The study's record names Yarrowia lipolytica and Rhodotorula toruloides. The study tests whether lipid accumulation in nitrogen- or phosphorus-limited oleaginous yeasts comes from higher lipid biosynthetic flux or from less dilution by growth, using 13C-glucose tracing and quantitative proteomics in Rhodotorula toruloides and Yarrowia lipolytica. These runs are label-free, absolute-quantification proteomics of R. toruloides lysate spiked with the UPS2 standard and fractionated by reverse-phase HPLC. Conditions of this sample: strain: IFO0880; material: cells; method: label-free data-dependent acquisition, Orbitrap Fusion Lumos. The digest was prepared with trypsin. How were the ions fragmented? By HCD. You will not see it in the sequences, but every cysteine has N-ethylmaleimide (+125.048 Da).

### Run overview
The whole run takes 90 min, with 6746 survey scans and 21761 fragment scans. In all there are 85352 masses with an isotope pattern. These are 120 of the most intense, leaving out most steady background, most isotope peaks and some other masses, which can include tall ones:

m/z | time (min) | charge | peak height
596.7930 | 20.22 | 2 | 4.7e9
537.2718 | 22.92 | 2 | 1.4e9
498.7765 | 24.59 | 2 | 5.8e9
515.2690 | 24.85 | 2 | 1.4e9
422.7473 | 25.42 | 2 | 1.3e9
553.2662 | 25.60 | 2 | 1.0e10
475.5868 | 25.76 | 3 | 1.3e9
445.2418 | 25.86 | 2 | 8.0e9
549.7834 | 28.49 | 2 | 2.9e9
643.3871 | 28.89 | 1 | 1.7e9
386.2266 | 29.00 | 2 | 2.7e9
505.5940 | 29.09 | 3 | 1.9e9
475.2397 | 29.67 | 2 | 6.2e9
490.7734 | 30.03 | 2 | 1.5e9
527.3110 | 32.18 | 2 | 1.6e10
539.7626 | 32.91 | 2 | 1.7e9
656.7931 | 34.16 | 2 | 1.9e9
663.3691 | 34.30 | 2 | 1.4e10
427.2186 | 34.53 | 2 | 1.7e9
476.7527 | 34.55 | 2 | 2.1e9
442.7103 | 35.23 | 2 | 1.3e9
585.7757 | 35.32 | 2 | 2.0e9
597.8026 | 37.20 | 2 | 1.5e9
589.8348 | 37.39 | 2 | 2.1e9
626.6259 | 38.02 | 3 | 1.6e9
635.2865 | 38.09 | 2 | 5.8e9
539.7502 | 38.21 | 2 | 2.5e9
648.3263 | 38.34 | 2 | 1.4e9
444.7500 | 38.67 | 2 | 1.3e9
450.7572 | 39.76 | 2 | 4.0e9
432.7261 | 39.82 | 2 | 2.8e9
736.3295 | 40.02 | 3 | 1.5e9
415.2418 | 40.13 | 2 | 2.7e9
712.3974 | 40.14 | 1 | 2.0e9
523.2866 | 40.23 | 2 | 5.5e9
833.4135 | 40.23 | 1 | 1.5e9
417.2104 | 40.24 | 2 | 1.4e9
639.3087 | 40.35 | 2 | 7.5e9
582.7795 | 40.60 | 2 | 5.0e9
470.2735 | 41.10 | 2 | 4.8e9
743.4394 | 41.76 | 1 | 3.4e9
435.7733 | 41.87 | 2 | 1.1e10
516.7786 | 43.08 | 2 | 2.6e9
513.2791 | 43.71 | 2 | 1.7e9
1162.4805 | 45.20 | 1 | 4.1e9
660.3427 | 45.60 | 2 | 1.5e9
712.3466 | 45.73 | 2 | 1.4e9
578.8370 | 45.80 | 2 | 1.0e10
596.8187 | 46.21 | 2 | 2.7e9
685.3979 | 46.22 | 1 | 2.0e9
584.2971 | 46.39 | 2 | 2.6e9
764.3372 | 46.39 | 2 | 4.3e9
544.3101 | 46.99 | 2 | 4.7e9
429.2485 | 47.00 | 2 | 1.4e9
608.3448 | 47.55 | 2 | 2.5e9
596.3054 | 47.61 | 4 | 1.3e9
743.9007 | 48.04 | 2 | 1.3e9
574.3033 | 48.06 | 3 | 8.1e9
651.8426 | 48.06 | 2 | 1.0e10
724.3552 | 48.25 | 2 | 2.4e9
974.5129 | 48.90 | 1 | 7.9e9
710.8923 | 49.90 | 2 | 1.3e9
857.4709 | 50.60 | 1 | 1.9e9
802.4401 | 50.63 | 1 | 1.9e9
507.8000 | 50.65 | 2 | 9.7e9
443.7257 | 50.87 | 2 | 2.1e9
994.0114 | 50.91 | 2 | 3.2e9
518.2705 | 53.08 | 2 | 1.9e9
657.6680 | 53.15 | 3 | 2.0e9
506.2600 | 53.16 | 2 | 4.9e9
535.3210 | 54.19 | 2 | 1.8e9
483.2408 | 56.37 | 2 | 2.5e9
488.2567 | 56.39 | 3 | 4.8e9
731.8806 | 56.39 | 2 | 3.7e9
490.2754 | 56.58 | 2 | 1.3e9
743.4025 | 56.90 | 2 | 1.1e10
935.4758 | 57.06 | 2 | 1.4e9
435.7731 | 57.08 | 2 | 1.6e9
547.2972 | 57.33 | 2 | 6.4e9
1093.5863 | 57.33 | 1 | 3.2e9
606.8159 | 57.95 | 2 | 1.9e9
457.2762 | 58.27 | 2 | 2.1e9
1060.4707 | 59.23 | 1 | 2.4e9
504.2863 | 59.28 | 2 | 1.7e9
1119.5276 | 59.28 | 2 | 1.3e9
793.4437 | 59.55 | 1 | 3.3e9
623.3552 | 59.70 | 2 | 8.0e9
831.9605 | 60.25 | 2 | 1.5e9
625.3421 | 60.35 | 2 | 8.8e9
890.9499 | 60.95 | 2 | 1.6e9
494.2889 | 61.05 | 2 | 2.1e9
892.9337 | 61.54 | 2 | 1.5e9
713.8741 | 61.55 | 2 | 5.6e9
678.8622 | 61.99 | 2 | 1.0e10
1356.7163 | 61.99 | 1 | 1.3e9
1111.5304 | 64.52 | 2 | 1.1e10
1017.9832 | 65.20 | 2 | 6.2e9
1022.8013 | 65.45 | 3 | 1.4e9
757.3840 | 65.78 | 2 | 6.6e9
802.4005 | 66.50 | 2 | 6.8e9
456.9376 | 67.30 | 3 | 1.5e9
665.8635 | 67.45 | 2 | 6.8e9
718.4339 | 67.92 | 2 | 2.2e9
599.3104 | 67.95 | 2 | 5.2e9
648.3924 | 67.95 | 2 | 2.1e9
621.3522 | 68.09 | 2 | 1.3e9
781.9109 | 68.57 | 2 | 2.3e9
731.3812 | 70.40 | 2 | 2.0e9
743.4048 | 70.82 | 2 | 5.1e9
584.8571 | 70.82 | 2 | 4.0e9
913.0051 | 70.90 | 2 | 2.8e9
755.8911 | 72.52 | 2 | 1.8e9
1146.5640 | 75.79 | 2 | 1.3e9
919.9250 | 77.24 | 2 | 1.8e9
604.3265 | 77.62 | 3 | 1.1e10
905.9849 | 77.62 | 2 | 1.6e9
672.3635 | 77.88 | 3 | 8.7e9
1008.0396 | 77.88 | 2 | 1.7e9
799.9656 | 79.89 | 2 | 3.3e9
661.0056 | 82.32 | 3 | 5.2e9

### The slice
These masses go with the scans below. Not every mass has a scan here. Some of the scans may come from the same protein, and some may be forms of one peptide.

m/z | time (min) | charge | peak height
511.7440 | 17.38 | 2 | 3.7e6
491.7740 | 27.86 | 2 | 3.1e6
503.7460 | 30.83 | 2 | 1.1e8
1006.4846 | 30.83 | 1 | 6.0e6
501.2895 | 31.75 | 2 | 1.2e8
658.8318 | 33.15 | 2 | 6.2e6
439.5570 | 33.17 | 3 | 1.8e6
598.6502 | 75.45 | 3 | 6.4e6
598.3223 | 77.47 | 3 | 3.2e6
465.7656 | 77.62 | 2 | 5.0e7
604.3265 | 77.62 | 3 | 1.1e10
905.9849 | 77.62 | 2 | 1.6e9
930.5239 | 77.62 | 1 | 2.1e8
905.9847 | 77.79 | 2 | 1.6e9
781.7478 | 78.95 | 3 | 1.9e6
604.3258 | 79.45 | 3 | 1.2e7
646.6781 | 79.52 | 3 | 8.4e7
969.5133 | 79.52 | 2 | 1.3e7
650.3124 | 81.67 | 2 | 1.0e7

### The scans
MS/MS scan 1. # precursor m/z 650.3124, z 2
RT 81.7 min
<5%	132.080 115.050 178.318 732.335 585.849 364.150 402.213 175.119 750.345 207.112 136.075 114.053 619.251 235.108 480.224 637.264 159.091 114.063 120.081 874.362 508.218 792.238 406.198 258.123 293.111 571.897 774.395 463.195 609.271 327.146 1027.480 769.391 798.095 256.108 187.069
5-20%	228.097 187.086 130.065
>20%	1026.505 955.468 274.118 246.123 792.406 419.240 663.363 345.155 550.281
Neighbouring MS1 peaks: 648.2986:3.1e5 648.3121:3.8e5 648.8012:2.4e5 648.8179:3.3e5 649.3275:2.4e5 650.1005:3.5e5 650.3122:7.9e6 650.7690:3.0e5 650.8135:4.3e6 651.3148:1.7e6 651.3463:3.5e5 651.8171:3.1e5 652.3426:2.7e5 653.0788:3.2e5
Match: SWAYELMPFR, confident, 99%
Protein: BY PROTMAP: gi|472587334|gb|EMS24833.1| inorganic anion exchanger [Rhodosporidium toruloides NP11] gi|647401262|emb|CDR47390.1| RHTO0S14e02916g1_1 [Rhodosporidium toruloides] (FGENESH: predicted gene_2.620, A0A0K3CAL7)
Matched peaks:
y8	1026.505
y7	955.468
b2	274.118
a2	246.123
y6	792.406
y3	419.240
y5	663.363
b3	345.155
y4	550.281
b6-H2O	732.335
int AYE	364.150
y3-NH3	402.213
y1	175.119
b6	750.345
int AY-CO	207.112
Y immonium	136.075
b5-H2O	619.251
int AY	235.108
a4	480.224
b5	637.264
W immonium	159.091
F immonium	120.081
b4	508.218
int YEL	406.198
int WA	258.123
int YE	293.111
y6-H2O	774.395
b3-H2O	327.146
b2-H2O	256.108

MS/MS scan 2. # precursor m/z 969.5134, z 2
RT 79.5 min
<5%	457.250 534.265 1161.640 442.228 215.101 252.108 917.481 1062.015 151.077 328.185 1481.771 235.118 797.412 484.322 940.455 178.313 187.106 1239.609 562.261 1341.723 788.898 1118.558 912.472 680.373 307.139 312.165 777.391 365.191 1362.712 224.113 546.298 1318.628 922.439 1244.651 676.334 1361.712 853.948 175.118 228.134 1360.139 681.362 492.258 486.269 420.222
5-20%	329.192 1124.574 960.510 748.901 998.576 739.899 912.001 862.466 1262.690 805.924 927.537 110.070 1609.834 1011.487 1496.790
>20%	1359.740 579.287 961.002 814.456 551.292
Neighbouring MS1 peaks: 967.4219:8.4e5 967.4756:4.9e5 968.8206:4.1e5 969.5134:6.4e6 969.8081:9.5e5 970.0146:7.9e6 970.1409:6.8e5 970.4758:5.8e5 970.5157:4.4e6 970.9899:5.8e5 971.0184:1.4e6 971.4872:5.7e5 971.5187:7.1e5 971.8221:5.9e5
Match: DVLNHPTYALPFLQPGR, confident, 99%
Protein: BY PROTMAP: gi|647394422|emb|CDR35651.1| RHTO0S01e04082g1_1 [Rhodosporidium toruloides] (FGENESH: predicted gene_10.176, A0A0K3CKK7)
Matched peaks:
y12	1359.740
b5	579.287
prec-NH3++	961.002
y7	814.456
a5	551.292
y3	329.192
b10	1124.574
prec-H2O++	960.510
y13++	748.901
y9	998.576
y13-H2O++	739.899
y16++	912.001
y15++	862.466
y11	1262.690
y14++	805.924
y8	927.537
H immonium	110.070
b14	1609.834
b9	1011.487
y13	1496.790
y4	457.250
y10	1161.640
b4	442.228
b2	215.101
int NH	252.108
b3	328.185
b13	1481.771
int HP	235.118
y14-NH3++	797.412
b8	940.455
a2	187.106
b5-NH3	562.261
y12-H2O	1341.723
y12++	680.373
y3-NH3	312.165
b7	777.391
int LNH	365.191
int NH-CO	224.113
b8-H2O	922.439
b6	676.334
b15++	853.948
y1	175.118
int LN	228.134
int PFLQ	486.269

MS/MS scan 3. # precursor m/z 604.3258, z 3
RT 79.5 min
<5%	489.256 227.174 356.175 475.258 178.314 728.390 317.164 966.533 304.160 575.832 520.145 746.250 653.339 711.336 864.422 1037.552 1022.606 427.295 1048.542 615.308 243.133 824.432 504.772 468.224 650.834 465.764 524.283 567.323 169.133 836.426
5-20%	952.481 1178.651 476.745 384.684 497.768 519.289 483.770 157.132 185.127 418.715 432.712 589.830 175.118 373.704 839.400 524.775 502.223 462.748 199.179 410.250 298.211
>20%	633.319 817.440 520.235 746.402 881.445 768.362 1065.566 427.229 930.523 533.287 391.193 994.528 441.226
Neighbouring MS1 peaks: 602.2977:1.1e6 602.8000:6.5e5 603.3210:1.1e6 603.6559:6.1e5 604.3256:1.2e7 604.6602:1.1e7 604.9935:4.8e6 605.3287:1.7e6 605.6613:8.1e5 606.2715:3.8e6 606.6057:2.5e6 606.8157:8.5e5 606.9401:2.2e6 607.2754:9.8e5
Match: GPVRENDILALLESER, confident, 99%
Protein: RHTO0S08e05512g1_1 (AAT19DRAFT_14295, A0A061B1H8)
Matched peaks:
y5	633.319
y7	817.440
y4	520.235
y6	746.402
b8	881.445
b7	768.362
b10	1065.566
y8	930.523
b10++	533.287
y3	391.193
b9	994.528
b8++	441.226
b11	1178.651
b7++	384.684
b9++	497.768
int LA-CO	157.132
int LA	185.127
b8-NH3++	432.712
b11++	589.830
y1	175.118
y6++	373.704
b10-NH3++	524.775
y4-H2O	502.223
int IL-CO	199.179
b4	410.250
int ILA	298.211
b9-NH3++	489.256
int IL	227.174
y6-H2O	728.390
y5++	317.164
a9	966.533
y2	304.160
b6	653.339
int PVREND	711.336
b8-NH3	864.422
b10-NH3	1048.542
y5-H2O	615.308
int LE	243.133
y8++	465.764
b10-H2O++	524.283

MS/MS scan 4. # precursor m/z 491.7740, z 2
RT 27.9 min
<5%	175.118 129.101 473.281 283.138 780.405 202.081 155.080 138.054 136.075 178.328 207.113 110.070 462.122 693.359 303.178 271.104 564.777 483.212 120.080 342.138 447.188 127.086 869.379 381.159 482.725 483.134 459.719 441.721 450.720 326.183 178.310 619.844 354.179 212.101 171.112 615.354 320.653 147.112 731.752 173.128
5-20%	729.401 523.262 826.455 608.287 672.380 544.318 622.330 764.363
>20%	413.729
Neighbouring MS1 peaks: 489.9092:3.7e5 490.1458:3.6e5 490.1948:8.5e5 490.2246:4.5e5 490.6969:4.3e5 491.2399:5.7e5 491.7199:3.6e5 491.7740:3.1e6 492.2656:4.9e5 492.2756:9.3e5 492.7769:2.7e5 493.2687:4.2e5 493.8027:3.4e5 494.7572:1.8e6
Match: GVPGGAAGLQR, confident, 99%
Protein: BY PROTMAP: gi|472587334|gb|EMS24833.1| inorganic anion exchanger [Rhodosporidium toruloides NP11] gi|647401262|emb|CDR47390.1| RHTO0S14e02916g1_1 [Rhodosporidium toruloides] (FGENESH: predicted gene_2.620, A0A0K3CAL7)
Matched peaks:
y9++	413.729
y8	729.401
y9	826.455
y7	672.380
y5	544.318
y1	175.118
a2	129.101
y4	473.281
int PGGA	283.138
int PG	155.080
y2	303.178
int PG-CO	127.086
int PGGAA	354.179
int PGG	212.101
int GL	171.112
y6	615.354

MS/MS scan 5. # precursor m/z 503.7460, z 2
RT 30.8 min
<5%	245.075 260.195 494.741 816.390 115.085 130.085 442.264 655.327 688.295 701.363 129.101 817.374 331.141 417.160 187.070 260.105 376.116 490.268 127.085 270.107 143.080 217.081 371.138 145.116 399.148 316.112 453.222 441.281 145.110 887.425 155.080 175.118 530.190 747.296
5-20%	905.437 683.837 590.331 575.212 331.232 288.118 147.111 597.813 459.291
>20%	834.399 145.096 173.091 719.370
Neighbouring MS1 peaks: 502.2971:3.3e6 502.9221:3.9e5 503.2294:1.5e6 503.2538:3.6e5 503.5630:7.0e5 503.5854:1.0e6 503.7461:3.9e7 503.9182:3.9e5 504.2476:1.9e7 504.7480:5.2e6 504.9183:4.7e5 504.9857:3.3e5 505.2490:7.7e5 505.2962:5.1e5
Match: TADEMQALK, confident, 99%
Protein: Replication protein A subunit (FGENESH: predicted gene_7.290, A0A0K3CE99)
Matched peaks:
y7	834.399
a2	145.096
b2	173.091
y6	719.370
y8	905.437
y5	590.331
y3	331.232
b3	288.118
y1	147.111
y4	459.291
int DE	245.075
y2	260.195
prec-H2O++	494.741
y7-H2O	816.390
y1-NH3	130.085
y4-NH3	442.264
y6-H2O	701.363
y1-H2O	129.101
y7-NH3	817.374
int MQA	331.141
b4	417.160
int AD	187.070
int MQ	260.105
int DEM	376.116
b3-H2O	270.107
int DE-CO	217.081
b4-H2O	399.148
int ADE	316.112
y8++	453.222
y4-H2O	441.281
y8-H2O	887.425
b2-H2O	155.080
b5-H2O	530.190
b7	747.296

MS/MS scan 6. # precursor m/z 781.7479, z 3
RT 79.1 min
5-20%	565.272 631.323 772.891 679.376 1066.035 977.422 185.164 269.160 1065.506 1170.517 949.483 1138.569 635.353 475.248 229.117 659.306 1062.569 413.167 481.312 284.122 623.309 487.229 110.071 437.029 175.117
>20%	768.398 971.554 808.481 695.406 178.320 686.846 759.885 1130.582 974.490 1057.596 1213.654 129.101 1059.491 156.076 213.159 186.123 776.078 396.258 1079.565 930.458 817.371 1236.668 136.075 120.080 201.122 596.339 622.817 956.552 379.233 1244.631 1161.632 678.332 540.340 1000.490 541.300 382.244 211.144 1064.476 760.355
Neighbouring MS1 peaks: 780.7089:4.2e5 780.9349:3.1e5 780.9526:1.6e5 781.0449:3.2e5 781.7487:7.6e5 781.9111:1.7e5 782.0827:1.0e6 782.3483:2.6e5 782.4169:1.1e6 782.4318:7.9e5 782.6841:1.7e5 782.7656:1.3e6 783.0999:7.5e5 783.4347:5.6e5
Match: GKPLPADEPPQNQYIVDVLLH, confident, 99%
Protein: BY PROTMAP: gi|647394422|emb|CDR35651.1| RHTO0S01e04082g1_1 [Rhodosporidium toruloides] (FGENESH: predicted gene_10.176, A0A0K3CKK7)
Matched peaks:
y8	971.554
y6	695.406
b13++	686.846
b11	1130.582
y17++	974.490
y10	1213.654
y1	156.076
int IV	213.159
b2	186.123
prec-NH3+++	776.078
b4	396.258
y19++	1079.565
Y immonium	136.075
y5	596.339
b12++	622.817
b4-NH3	379.233
b12	1244.631
b13-NH3++	678.332
y9-H2O++	541.300
y3	382.244
int PL	211.144
int PPQNQ	565.272
b7	679.376
int IV-CO	185.164
y2	269.160
int PADE	413.167
y4	481.312
int PAD	284.122
H immonium	110.071

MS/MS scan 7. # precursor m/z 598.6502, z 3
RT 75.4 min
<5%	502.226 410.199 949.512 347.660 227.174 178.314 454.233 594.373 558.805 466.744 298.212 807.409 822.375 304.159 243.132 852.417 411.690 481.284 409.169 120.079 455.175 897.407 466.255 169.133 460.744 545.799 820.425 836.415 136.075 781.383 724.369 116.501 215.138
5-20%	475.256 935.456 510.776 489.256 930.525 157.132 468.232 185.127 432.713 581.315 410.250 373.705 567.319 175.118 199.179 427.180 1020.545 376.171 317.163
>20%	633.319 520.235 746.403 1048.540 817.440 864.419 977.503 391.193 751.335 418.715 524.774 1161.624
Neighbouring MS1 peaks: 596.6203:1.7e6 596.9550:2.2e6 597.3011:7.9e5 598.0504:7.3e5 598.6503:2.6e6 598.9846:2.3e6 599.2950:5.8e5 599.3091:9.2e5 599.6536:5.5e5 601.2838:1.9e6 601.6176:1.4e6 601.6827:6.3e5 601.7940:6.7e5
Against scan 3, this peptide measures about 17.03 Da lighter. The peaks in common include scan 3's y3, y4, y5, y5++, y6, y6++, y7 and y8. Moved by the same mass, divided by the ion's charge: that scan's b7 to 751.335, b7++ to 376.171, b8 to 864.419, b8++ to 432.713, b9 to 977.503.
Match: GPVREN(-nh3)DILALLESER, leaning, 70%
Protein: RHTO0S08e05512g1_1 (AAT19DRAFT_14295, A0A061B1H8), if the peptide is right
Matched peaks:
y5	633.319
y4	520.235
y6	746.403
b10	1048.540
y7	817.440
b8	864.419
b9	977.503
y3	391.193
b7	751.335
b10++	524.774
b11	1161.624
b9++	489.256
y8	930.525
int LA-CO	157.132
int LA	185.127
b8++	432.713
b11++	581.315
b4	410.250
y6++	373.705
y1	175.118
int IL-CO	199.179
a10	1020.545
b7++	376.171
y5++	317.163
y4-H2O	502.226
a9	949.512
int IL	227.174
int ILA	298.212
y2	304.159
int LE	243.132
int EN(-nh3)DI	455.175
int LE-CO	215.138

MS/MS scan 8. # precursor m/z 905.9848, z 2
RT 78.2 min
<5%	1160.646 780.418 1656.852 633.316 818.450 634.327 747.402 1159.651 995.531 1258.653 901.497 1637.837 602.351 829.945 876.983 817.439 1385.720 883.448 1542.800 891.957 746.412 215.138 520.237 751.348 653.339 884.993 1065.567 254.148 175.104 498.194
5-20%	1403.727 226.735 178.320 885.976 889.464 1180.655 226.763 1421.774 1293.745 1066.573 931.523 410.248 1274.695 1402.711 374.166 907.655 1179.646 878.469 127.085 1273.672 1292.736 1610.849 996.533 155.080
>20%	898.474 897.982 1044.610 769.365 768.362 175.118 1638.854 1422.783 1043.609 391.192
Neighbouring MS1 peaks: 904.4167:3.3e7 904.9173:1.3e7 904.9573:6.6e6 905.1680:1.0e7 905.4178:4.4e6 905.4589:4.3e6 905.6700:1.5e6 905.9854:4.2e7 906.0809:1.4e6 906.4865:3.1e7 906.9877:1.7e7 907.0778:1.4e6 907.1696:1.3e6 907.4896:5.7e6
The same neutral mass as scan 3, at another charge. Recurring here: scan 3's b7, b10, y1, y3, y4, y5, y6 and y7.
Match: GPVRENDILALLESER, confident, 99%
Protein: RHTO0S08e05512g1_1 (AAT19DRAFT_14295, A0A061B1H8)
Matched peaks:
b7	768.362
y1	175.118
y14-H2O	1638.854
y9	1043.609
y3	391.192
b13-NH3	1403.727
b4	410.248
b12-NH3	1274.695
y3-NH3	374.166
a2	127.085
b2	155.080
b11-H2O	1160.646
y5	633.316
y7	817.439
y6	746.412
y4	520.237
b7-NH3	751.348
b6	653.339
b10	1065.567
b3	254.148

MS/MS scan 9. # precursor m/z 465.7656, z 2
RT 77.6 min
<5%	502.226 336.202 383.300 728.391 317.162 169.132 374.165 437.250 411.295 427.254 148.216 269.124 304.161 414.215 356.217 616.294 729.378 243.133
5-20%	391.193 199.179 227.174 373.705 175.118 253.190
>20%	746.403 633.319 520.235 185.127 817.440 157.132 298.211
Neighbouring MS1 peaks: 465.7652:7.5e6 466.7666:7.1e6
Compared with scan 8, this peptide measures about 880.44 Da lighter. Shared peaks include scan 8's y1, y3, y4, y5, y6 and y7. Shifted by that mass: scan 8's b10 to 185.127 (b2 here).
Match: LALLESER, confident, 99%
Protein: RHTO0S08e05512g1_1 (AAT19DRAFT_14295, A0A061B1H8)
Matched peaks:
y6	746.403
y5	633.319
y4	520.235
b2	185.127
y7	817.440
a2	157.132
b3	298.211
y3	391.193
int LL-CO	199.179
int LL	227.174
y6++	373.705
y1	175.118
y4-H2O	502.226
a4	383.300
y6-H2O	728.391
y5++	317.162
y3-NH3	374.165
b4	411.295
int ALLE	427.254
y2	304.161
int LLE	356.217
y5-NH3	616.294
y6-NH3	729.378
int LE	243.133

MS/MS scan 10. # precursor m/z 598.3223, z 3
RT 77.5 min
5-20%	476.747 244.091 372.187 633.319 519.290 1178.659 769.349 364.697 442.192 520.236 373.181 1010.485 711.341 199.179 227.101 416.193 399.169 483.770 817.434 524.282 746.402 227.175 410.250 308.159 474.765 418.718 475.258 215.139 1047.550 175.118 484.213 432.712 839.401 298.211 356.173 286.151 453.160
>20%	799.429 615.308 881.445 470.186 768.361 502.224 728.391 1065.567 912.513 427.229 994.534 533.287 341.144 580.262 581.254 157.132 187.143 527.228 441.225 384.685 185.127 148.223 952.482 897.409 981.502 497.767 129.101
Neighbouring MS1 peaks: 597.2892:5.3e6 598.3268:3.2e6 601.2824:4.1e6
Against scan 8, the neutral mass is about 18.01 Da lighter. The peaks in common include that scan's b4, b7, b10 and y1. Shifted by that mass: scan 8's y3 to 373.181, y4 to 502.224, y5 to 615.308, y6 to 728.391, y7 to 799.429.
Match: GPVRENDILALLESE(-h2o)R, leaning, 65% or GPVRENDILALLES(-h2o)ER, doubtful, 25%
The doubt is over which residue is modified.
Protein: RHTO0S08e05512g1_1 (AAT19DRAFT_14295, A0A061B1H8)
Matched peaks for the leading candidate:
y7	799.429
y5	615.308
b8	881.445
b7	768.361
y4	502.224
y6	728.391
b10	1065.567
y8	912.513
b9	994.534
b10++	533.287
int LA-CO	157.132
b8++	441.225
b7++	384.685
int LA	185.127
b9++	497.767
int EN	244.091
b11	1178.659
y6++	364.697
y3	373.181
int PVREND	711.341
int IL-CO	199.179
b10-H2O++	524.282
int IL	227.175
b4	410.250
y5++	308.159
b10-H2O	1047.550
y1	175.118
y4-H2O	484.213
b8-NH3++	432.712
int ILA	298.211
y2	286.151

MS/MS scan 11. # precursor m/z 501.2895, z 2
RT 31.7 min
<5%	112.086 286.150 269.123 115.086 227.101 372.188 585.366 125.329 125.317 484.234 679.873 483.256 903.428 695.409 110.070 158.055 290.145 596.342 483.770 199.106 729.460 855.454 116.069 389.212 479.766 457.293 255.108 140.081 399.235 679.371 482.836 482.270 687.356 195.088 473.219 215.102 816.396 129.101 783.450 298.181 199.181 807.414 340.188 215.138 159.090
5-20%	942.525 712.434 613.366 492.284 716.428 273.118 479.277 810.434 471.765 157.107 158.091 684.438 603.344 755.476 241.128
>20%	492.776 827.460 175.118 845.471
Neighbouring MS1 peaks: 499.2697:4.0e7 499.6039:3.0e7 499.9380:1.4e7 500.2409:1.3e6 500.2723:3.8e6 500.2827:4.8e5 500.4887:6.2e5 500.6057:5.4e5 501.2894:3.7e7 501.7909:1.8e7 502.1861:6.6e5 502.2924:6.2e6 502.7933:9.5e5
Match: RELTLVDR, confident, 99%
Protein: Replication protein A subunit (FGENESH: predicted gene_7.290, A0A0K3CE99)
Matched peaks:
prec-NH3++	492.776
b7	827.460
y1	175.118
y7	845.471
b6	712.434
b5	613.366
prec-H2O++	492.284
y6	716.428
y2-NH3	273.118
b7-NH3	810.434
y1-H2O	157.107
y1-NH3	158.091
a6	684.438
y5	603.344
R-NH3 immonium	112.086
b2	286.150
b2-NH3	269.123
y3-NH3	372.188
a5	585.366
b4-NH3	483.256
b6-NH3	695.409
y2	290.145
b5-NH3	596.342
y3	389.212
b3	399.235
b4-H2O	482.270
int VD	215.102
b5-H2O++	298.181
int LT	215.138

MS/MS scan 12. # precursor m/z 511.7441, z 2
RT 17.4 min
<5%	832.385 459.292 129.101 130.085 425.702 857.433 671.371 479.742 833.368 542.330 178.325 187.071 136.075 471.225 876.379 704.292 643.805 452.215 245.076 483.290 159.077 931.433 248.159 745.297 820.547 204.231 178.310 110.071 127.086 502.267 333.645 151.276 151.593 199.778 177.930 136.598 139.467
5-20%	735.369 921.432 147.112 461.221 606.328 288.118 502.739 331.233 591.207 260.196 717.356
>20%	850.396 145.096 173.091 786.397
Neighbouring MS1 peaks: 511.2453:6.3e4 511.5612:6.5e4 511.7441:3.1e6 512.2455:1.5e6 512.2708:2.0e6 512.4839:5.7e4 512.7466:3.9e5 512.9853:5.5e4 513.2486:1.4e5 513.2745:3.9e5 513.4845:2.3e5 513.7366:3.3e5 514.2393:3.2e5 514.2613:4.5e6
Relative to scan 5, the neutral mass is about 16.00 Da heavier. Recurring here: scan 5's b2, b3, y1, y2, y3 and y4. Shifted by that mass, divided by the ion's charge: that scan's y5 to 606.328, y6 to 735.369, y7 to 850.396, y8 to 921.432, y8++ to 461.221.
Match: TADEM(ox)QALK, confident, 99%
Protein: Replication protein A subunit (FGENESH: predicted gene_7.290, A0A0K3CE99)
Matched peaks:
y7	850.396
a2	145.096
b2	173.091
y7-CH4SO	786.397
y6	735.369
y8	921.432
y1	147.112
y8++	461.221
y5	606.328
b3	288.118
prec-H2O++	502.739
y3	331.233
y2	260.196
y6-H2O	717.356
y7-H2O	832.385
y4	459.292
y1-H2O	129.101
y1-NH3	130.085
y7++	425.702
y8-CH4SO	857.433
y6-CH4SO	671.371
prec-CH4SO++	479.742
y7-NH3	833.368
y5-CH4SO	542.330
int AD	187.071
b8	876.379
y8-H2O++	452.215
int DE	245.076
int AD-CO	159.077

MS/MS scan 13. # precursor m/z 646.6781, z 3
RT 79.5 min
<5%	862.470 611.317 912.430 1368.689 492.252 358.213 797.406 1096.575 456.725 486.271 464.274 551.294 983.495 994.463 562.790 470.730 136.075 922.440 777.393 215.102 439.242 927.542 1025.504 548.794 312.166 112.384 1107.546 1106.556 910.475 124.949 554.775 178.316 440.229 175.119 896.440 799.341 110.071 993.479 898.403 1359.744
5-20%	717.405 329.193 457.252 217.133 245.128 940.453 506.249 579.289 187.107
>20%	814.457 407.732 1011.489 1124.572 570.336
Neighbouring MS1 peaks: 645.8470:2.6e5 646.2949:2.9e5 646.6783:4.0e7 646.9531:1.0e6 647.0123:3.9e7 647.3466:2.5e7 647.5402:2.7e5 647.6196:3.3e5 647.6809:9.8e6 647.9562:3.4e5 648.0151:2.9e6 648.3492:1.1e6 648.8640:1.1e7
The same neutral mass as scan 2, in a different charge state and at about the same time. Shared peaks include scan 2's b10, y1, y3, y4, y7, y8, y12 and y15++.
Match: DVLNHPTYALPFLQPGR, confident, 99%
Protein: BY PROTMAP: gi|647394422|emb|CDR35651.1| RHTO0S01e04082g1_1 [Rhodosporidium toruloides] (FGENESH: predicted gene_10.176, A0A0K3CKK7)
Matched peaks:
y7	814.457
y7++	407.732
b9	1011.489
b10	1124.572
y5	570.336
y6	717.405
y3	329.193
y4	457.252
int PF-CO	217.133
int PF	245.128
b8	940.453
b9++	506.249
b5	579.289
a2	187.107
y15++	862.470
b11++	611.317
b12	1368.689
int LPF	358.213
y14-NH3++	797.406
a10	1096.575
int PFLQ	486.271
y8++	464.274
a5	551.294
a9	983.495
b9-NH3	994.463
b10++	562.790
b8++	470.730
Y immonium	136.075
b8-H2O	922.440
b7	777.393
b2	215.102
y4-H2O	439.242
y8	927.542
y3-NH3	312.166
b10-NH3	1107.546
b10-H2O	1106.556
y4-NH3	440.229
y1	175.119
H immonium	110.071
b9-H2O	993.479
y12	1359.744

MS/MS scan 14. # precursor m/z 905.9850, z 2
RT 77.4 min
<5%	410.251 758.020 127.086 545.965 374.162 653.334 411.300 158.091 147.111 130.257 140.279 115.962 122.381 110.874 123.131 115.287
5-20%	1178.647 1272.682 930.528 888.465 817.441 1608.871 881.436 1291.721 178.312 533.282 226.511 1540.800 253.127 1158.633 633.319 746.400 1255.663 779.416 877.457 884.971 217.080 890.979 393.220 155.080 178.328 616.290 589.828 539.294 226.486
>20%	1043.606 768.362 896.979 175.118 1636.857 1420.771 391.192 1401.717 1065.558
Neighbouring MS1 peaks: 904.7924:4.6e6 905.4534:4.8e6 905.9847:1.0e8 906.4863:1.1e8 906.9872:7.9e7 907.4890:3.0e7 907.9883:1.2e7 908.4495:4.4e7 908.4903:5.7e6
Same neutral mass as scan 3, in a different charge state, but 2 min earlier. The peaks in common include that scan's b11, b11++, y1, y3, y5, y6, y7 and y8.
Match: GPVRENDILALLESER, confident, 99%
Protein: RHTO0S08e05512g1_1 (AAT19DRAFT_14295, A0A061B1H8)
Matched peaks:
y9	1043.606
b7	768.362
prec-H2O++	896.979
y1	175.118
b15	1636.857
b13	1420.771
y3	391.192
y12	1401.717
b10	1065.558
b11	1178.647
y11	1272.682
y8	930.528
y7	817.441
b8	881.436
b12	1291.721
b10++	533.282
y13-NH3	1540.800
y10	1158.633
y5	633.319
y6	746.400
y11-NH3	1255.663
y13++	779.416
int ES	217.080
b4-NH3	393.220
b2	155.080
y5-NH3	616.290
b11++	589.828
b5	539.294
b4	410.251
a2	127.086
y3-NH3	374.162
b6	653.334
y1-NH3	158.091

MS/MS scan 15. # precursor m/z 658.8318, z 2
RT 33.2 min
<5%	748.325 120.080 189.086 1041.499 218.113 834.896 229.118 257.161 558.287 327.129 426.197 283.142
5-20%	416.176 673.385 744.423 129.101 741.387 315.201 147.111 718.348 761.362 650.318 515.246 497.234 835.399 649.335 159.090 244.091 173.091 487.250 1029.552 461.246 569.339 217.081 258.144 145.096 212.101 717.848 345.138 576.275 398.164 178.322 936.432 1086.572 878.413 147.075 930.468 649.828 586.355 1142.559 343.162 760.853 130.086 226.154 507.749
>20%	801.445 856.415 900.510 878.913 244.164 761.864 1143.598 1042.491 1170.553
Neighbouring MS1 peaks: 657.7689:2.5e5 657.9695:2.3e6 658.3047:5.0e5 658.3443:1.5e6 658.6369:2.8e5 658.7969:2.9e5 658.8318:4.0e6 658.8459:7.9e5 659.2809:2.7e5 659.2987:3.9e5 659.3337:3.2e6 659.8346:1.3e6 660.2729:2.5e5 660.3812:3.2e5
Match: AREIVGDDWQK, confident, 99%
Protein: non-specific serine/threonine protein kinase (FGENESH: predicted gene_6.197, A0A0K3CCE8)
Matched peaks:
b8	856.415
b9	1042.491
b10	1170.553
y1-H2O	129.101
b7	741.387
y1	147.111
prec-NH3++	650.318
W immonium	159.090
y3	461.246
b5	569.339
y2-NH3	258.144
y4	576.275
prec-H2O++	649.828
a10	1142.559
y1-NH3	130.086
y6	748.325
y2-H2O	257.161
Probably mixed in: ATGGEVGASSALAPK [z=2] - b2 173.091, y2 244.164, y3 315.201, b5 416.176, b6 515.246, y6 586.355, y7 673.385, y8 744.423, y9 801.445, y10 900.510, y11 1029.552, y12 1086.572, y13 1143.598

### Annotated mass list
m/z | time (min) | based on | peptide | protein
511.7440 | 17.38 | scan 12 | TADEM(ox)QALK | Replication protein A subunit (A0A0K3CE99)
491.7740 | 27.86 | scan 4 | GVPGGAAGLQR | BY PROTMAP: gi|472587334|gb|EMS24833.1| inorganic anion exchanger [Rhodosporidium toruloides NP11] gi|647401262|emb|CDR47390.1| RHTO0S14e02916g1_1 [Rhodosporidium toruloides] (A0A0K3CAL7)
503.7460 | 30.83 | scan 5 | TADEMQALK | Replication protein A subunit (A0A0K3CE99)
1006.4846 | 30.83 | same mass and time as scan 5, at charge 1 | TADEMQALK | Replication protein A subunit (A0A0K3CE99)
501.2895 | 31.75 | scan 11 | RELTLVDR | Replication protein A subunit (A0A0K3CE99)
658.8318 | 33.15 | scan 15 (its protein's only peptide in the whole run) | AREIVGDDWQK | non-specific serine/threonine protein kinase (A0A0K3CCE8) (rests on one peptide)
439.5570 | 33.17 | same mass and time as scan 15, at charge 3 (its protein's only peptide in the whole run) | AREIVGDDWQK | non-specific serine/threonine protein kinase (A0A0K3CCE8) (rests on one peptide)
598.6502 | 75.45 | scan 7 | GPVREN(-nh3)DILALLESER (uncertain) | RHTO0S08e05512g1_1 (A0A061B1H8), if the peptide is right
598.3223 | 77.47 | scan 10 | GPVRENDILALLESE(-h2o)R (site uncertain) | RHTO0S08e05512g1_1 (A0A061B1H8)
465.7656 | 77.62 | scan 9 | LALLESER | RHTO0S08e05512g1_1 (A0A061B1H8)
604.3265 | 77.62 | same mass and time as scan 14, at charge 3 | GPVRENDILALLESER | RHTO0S08e05512g1_1 (A0A061B1H8)
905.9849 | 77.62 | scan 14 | GPVRENDILALLESER | RHTO0S08e05512g1_1 (A0A061B1H8)
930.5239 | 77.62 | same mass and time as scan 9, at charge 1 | LALLESER | RHTO0S08e05512g1_1 (A0A061B1H8)
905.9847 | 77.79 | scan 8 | GPVRENDILALLESER | RHTO0S08e05512g1_1 (A0A061B1H8)
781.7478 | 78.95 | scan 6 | GKPLPADEPPQNQYIVDVLLH | BY PROTMAP: gi|647394422|emb|CDR35651.1| RHTO0S01e04082g1_1 [Rhodosporidium toruloides] (A0A0K3CKK7)
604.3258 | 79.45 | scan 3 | GPVRENDILALLESER | RHTO0S08e05512g1_1 (A0A061B1H8)
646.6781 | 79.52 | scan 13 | DVLNHPTYALPFLQPGR | BY PROTMAP: gi|647394422|emb|CDR35651.1| RHTO0S01e04082g1_1 [Rhodosporidium toruloides] (A0A0K3CKK7)
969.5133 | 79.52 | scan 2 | DVLNHPTYALPFLQPGR | BY PROTMAP: gi|647394422|emb|CDR35651.1| RHTO0S01e04082g1_1 [Rhodosporidium toruloides] (A0A0K3CKK7)
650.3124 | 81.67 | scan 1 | SWAYELMPFR | BY PROTMAP: gi|472587334|gb|EMS24833.1| inorganic anion exchanger [Rhodosporidium toruloides NP11] gi|647401262|emb|CDR47390.1| RHTO0S14e02916g1_1 [Rhodosporidium toruloides] (A0A0K3CAL7)

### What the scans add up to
- Scans 1 and 4: 2 peptides of BY PROTMAP: gi|472587334|gb|EMS24833.1| inorganic anion exchanger [Rhodosporidium toruloides NP11] gi|647401262|emb|CDR47390.1| RHTO0S14e02916g1_1 [Rhodosporidium toruloides] (FGENESH: predicted gene_2.620, A0A0K3CAL7). These scans cover residues 86-95 and 687-697 of its 703 residues.
- Scans 2, 6 and 13: 2 peptides of BY PROTMAP: gi|647394422|emb|CDR35651.1| RHTO0S01e04082g1_1 [Rhodosporidium toruloides] (FGENESH: predicted gene_10.176, A0A0K3CKK7). These scans cover residues 674-690 and 717-737 of its 1089 residues.
- Scans 3, 8, 9, 10 and 14: 2 peptides of RHTO0S08e05512g1_1 (AAT19DRAFT_14295, A0A061B1H8). These scans cover residues 48-63 of its 69 residues. Scan 7 may belong here too.
- Scans 5, 11 and 12: 2 peptides of Replication protein A subunit (FGENESH: predicted gene_7.290, A0A0K3CE99). These scans cover residues 347-354 and 550-558 of its 620 residues.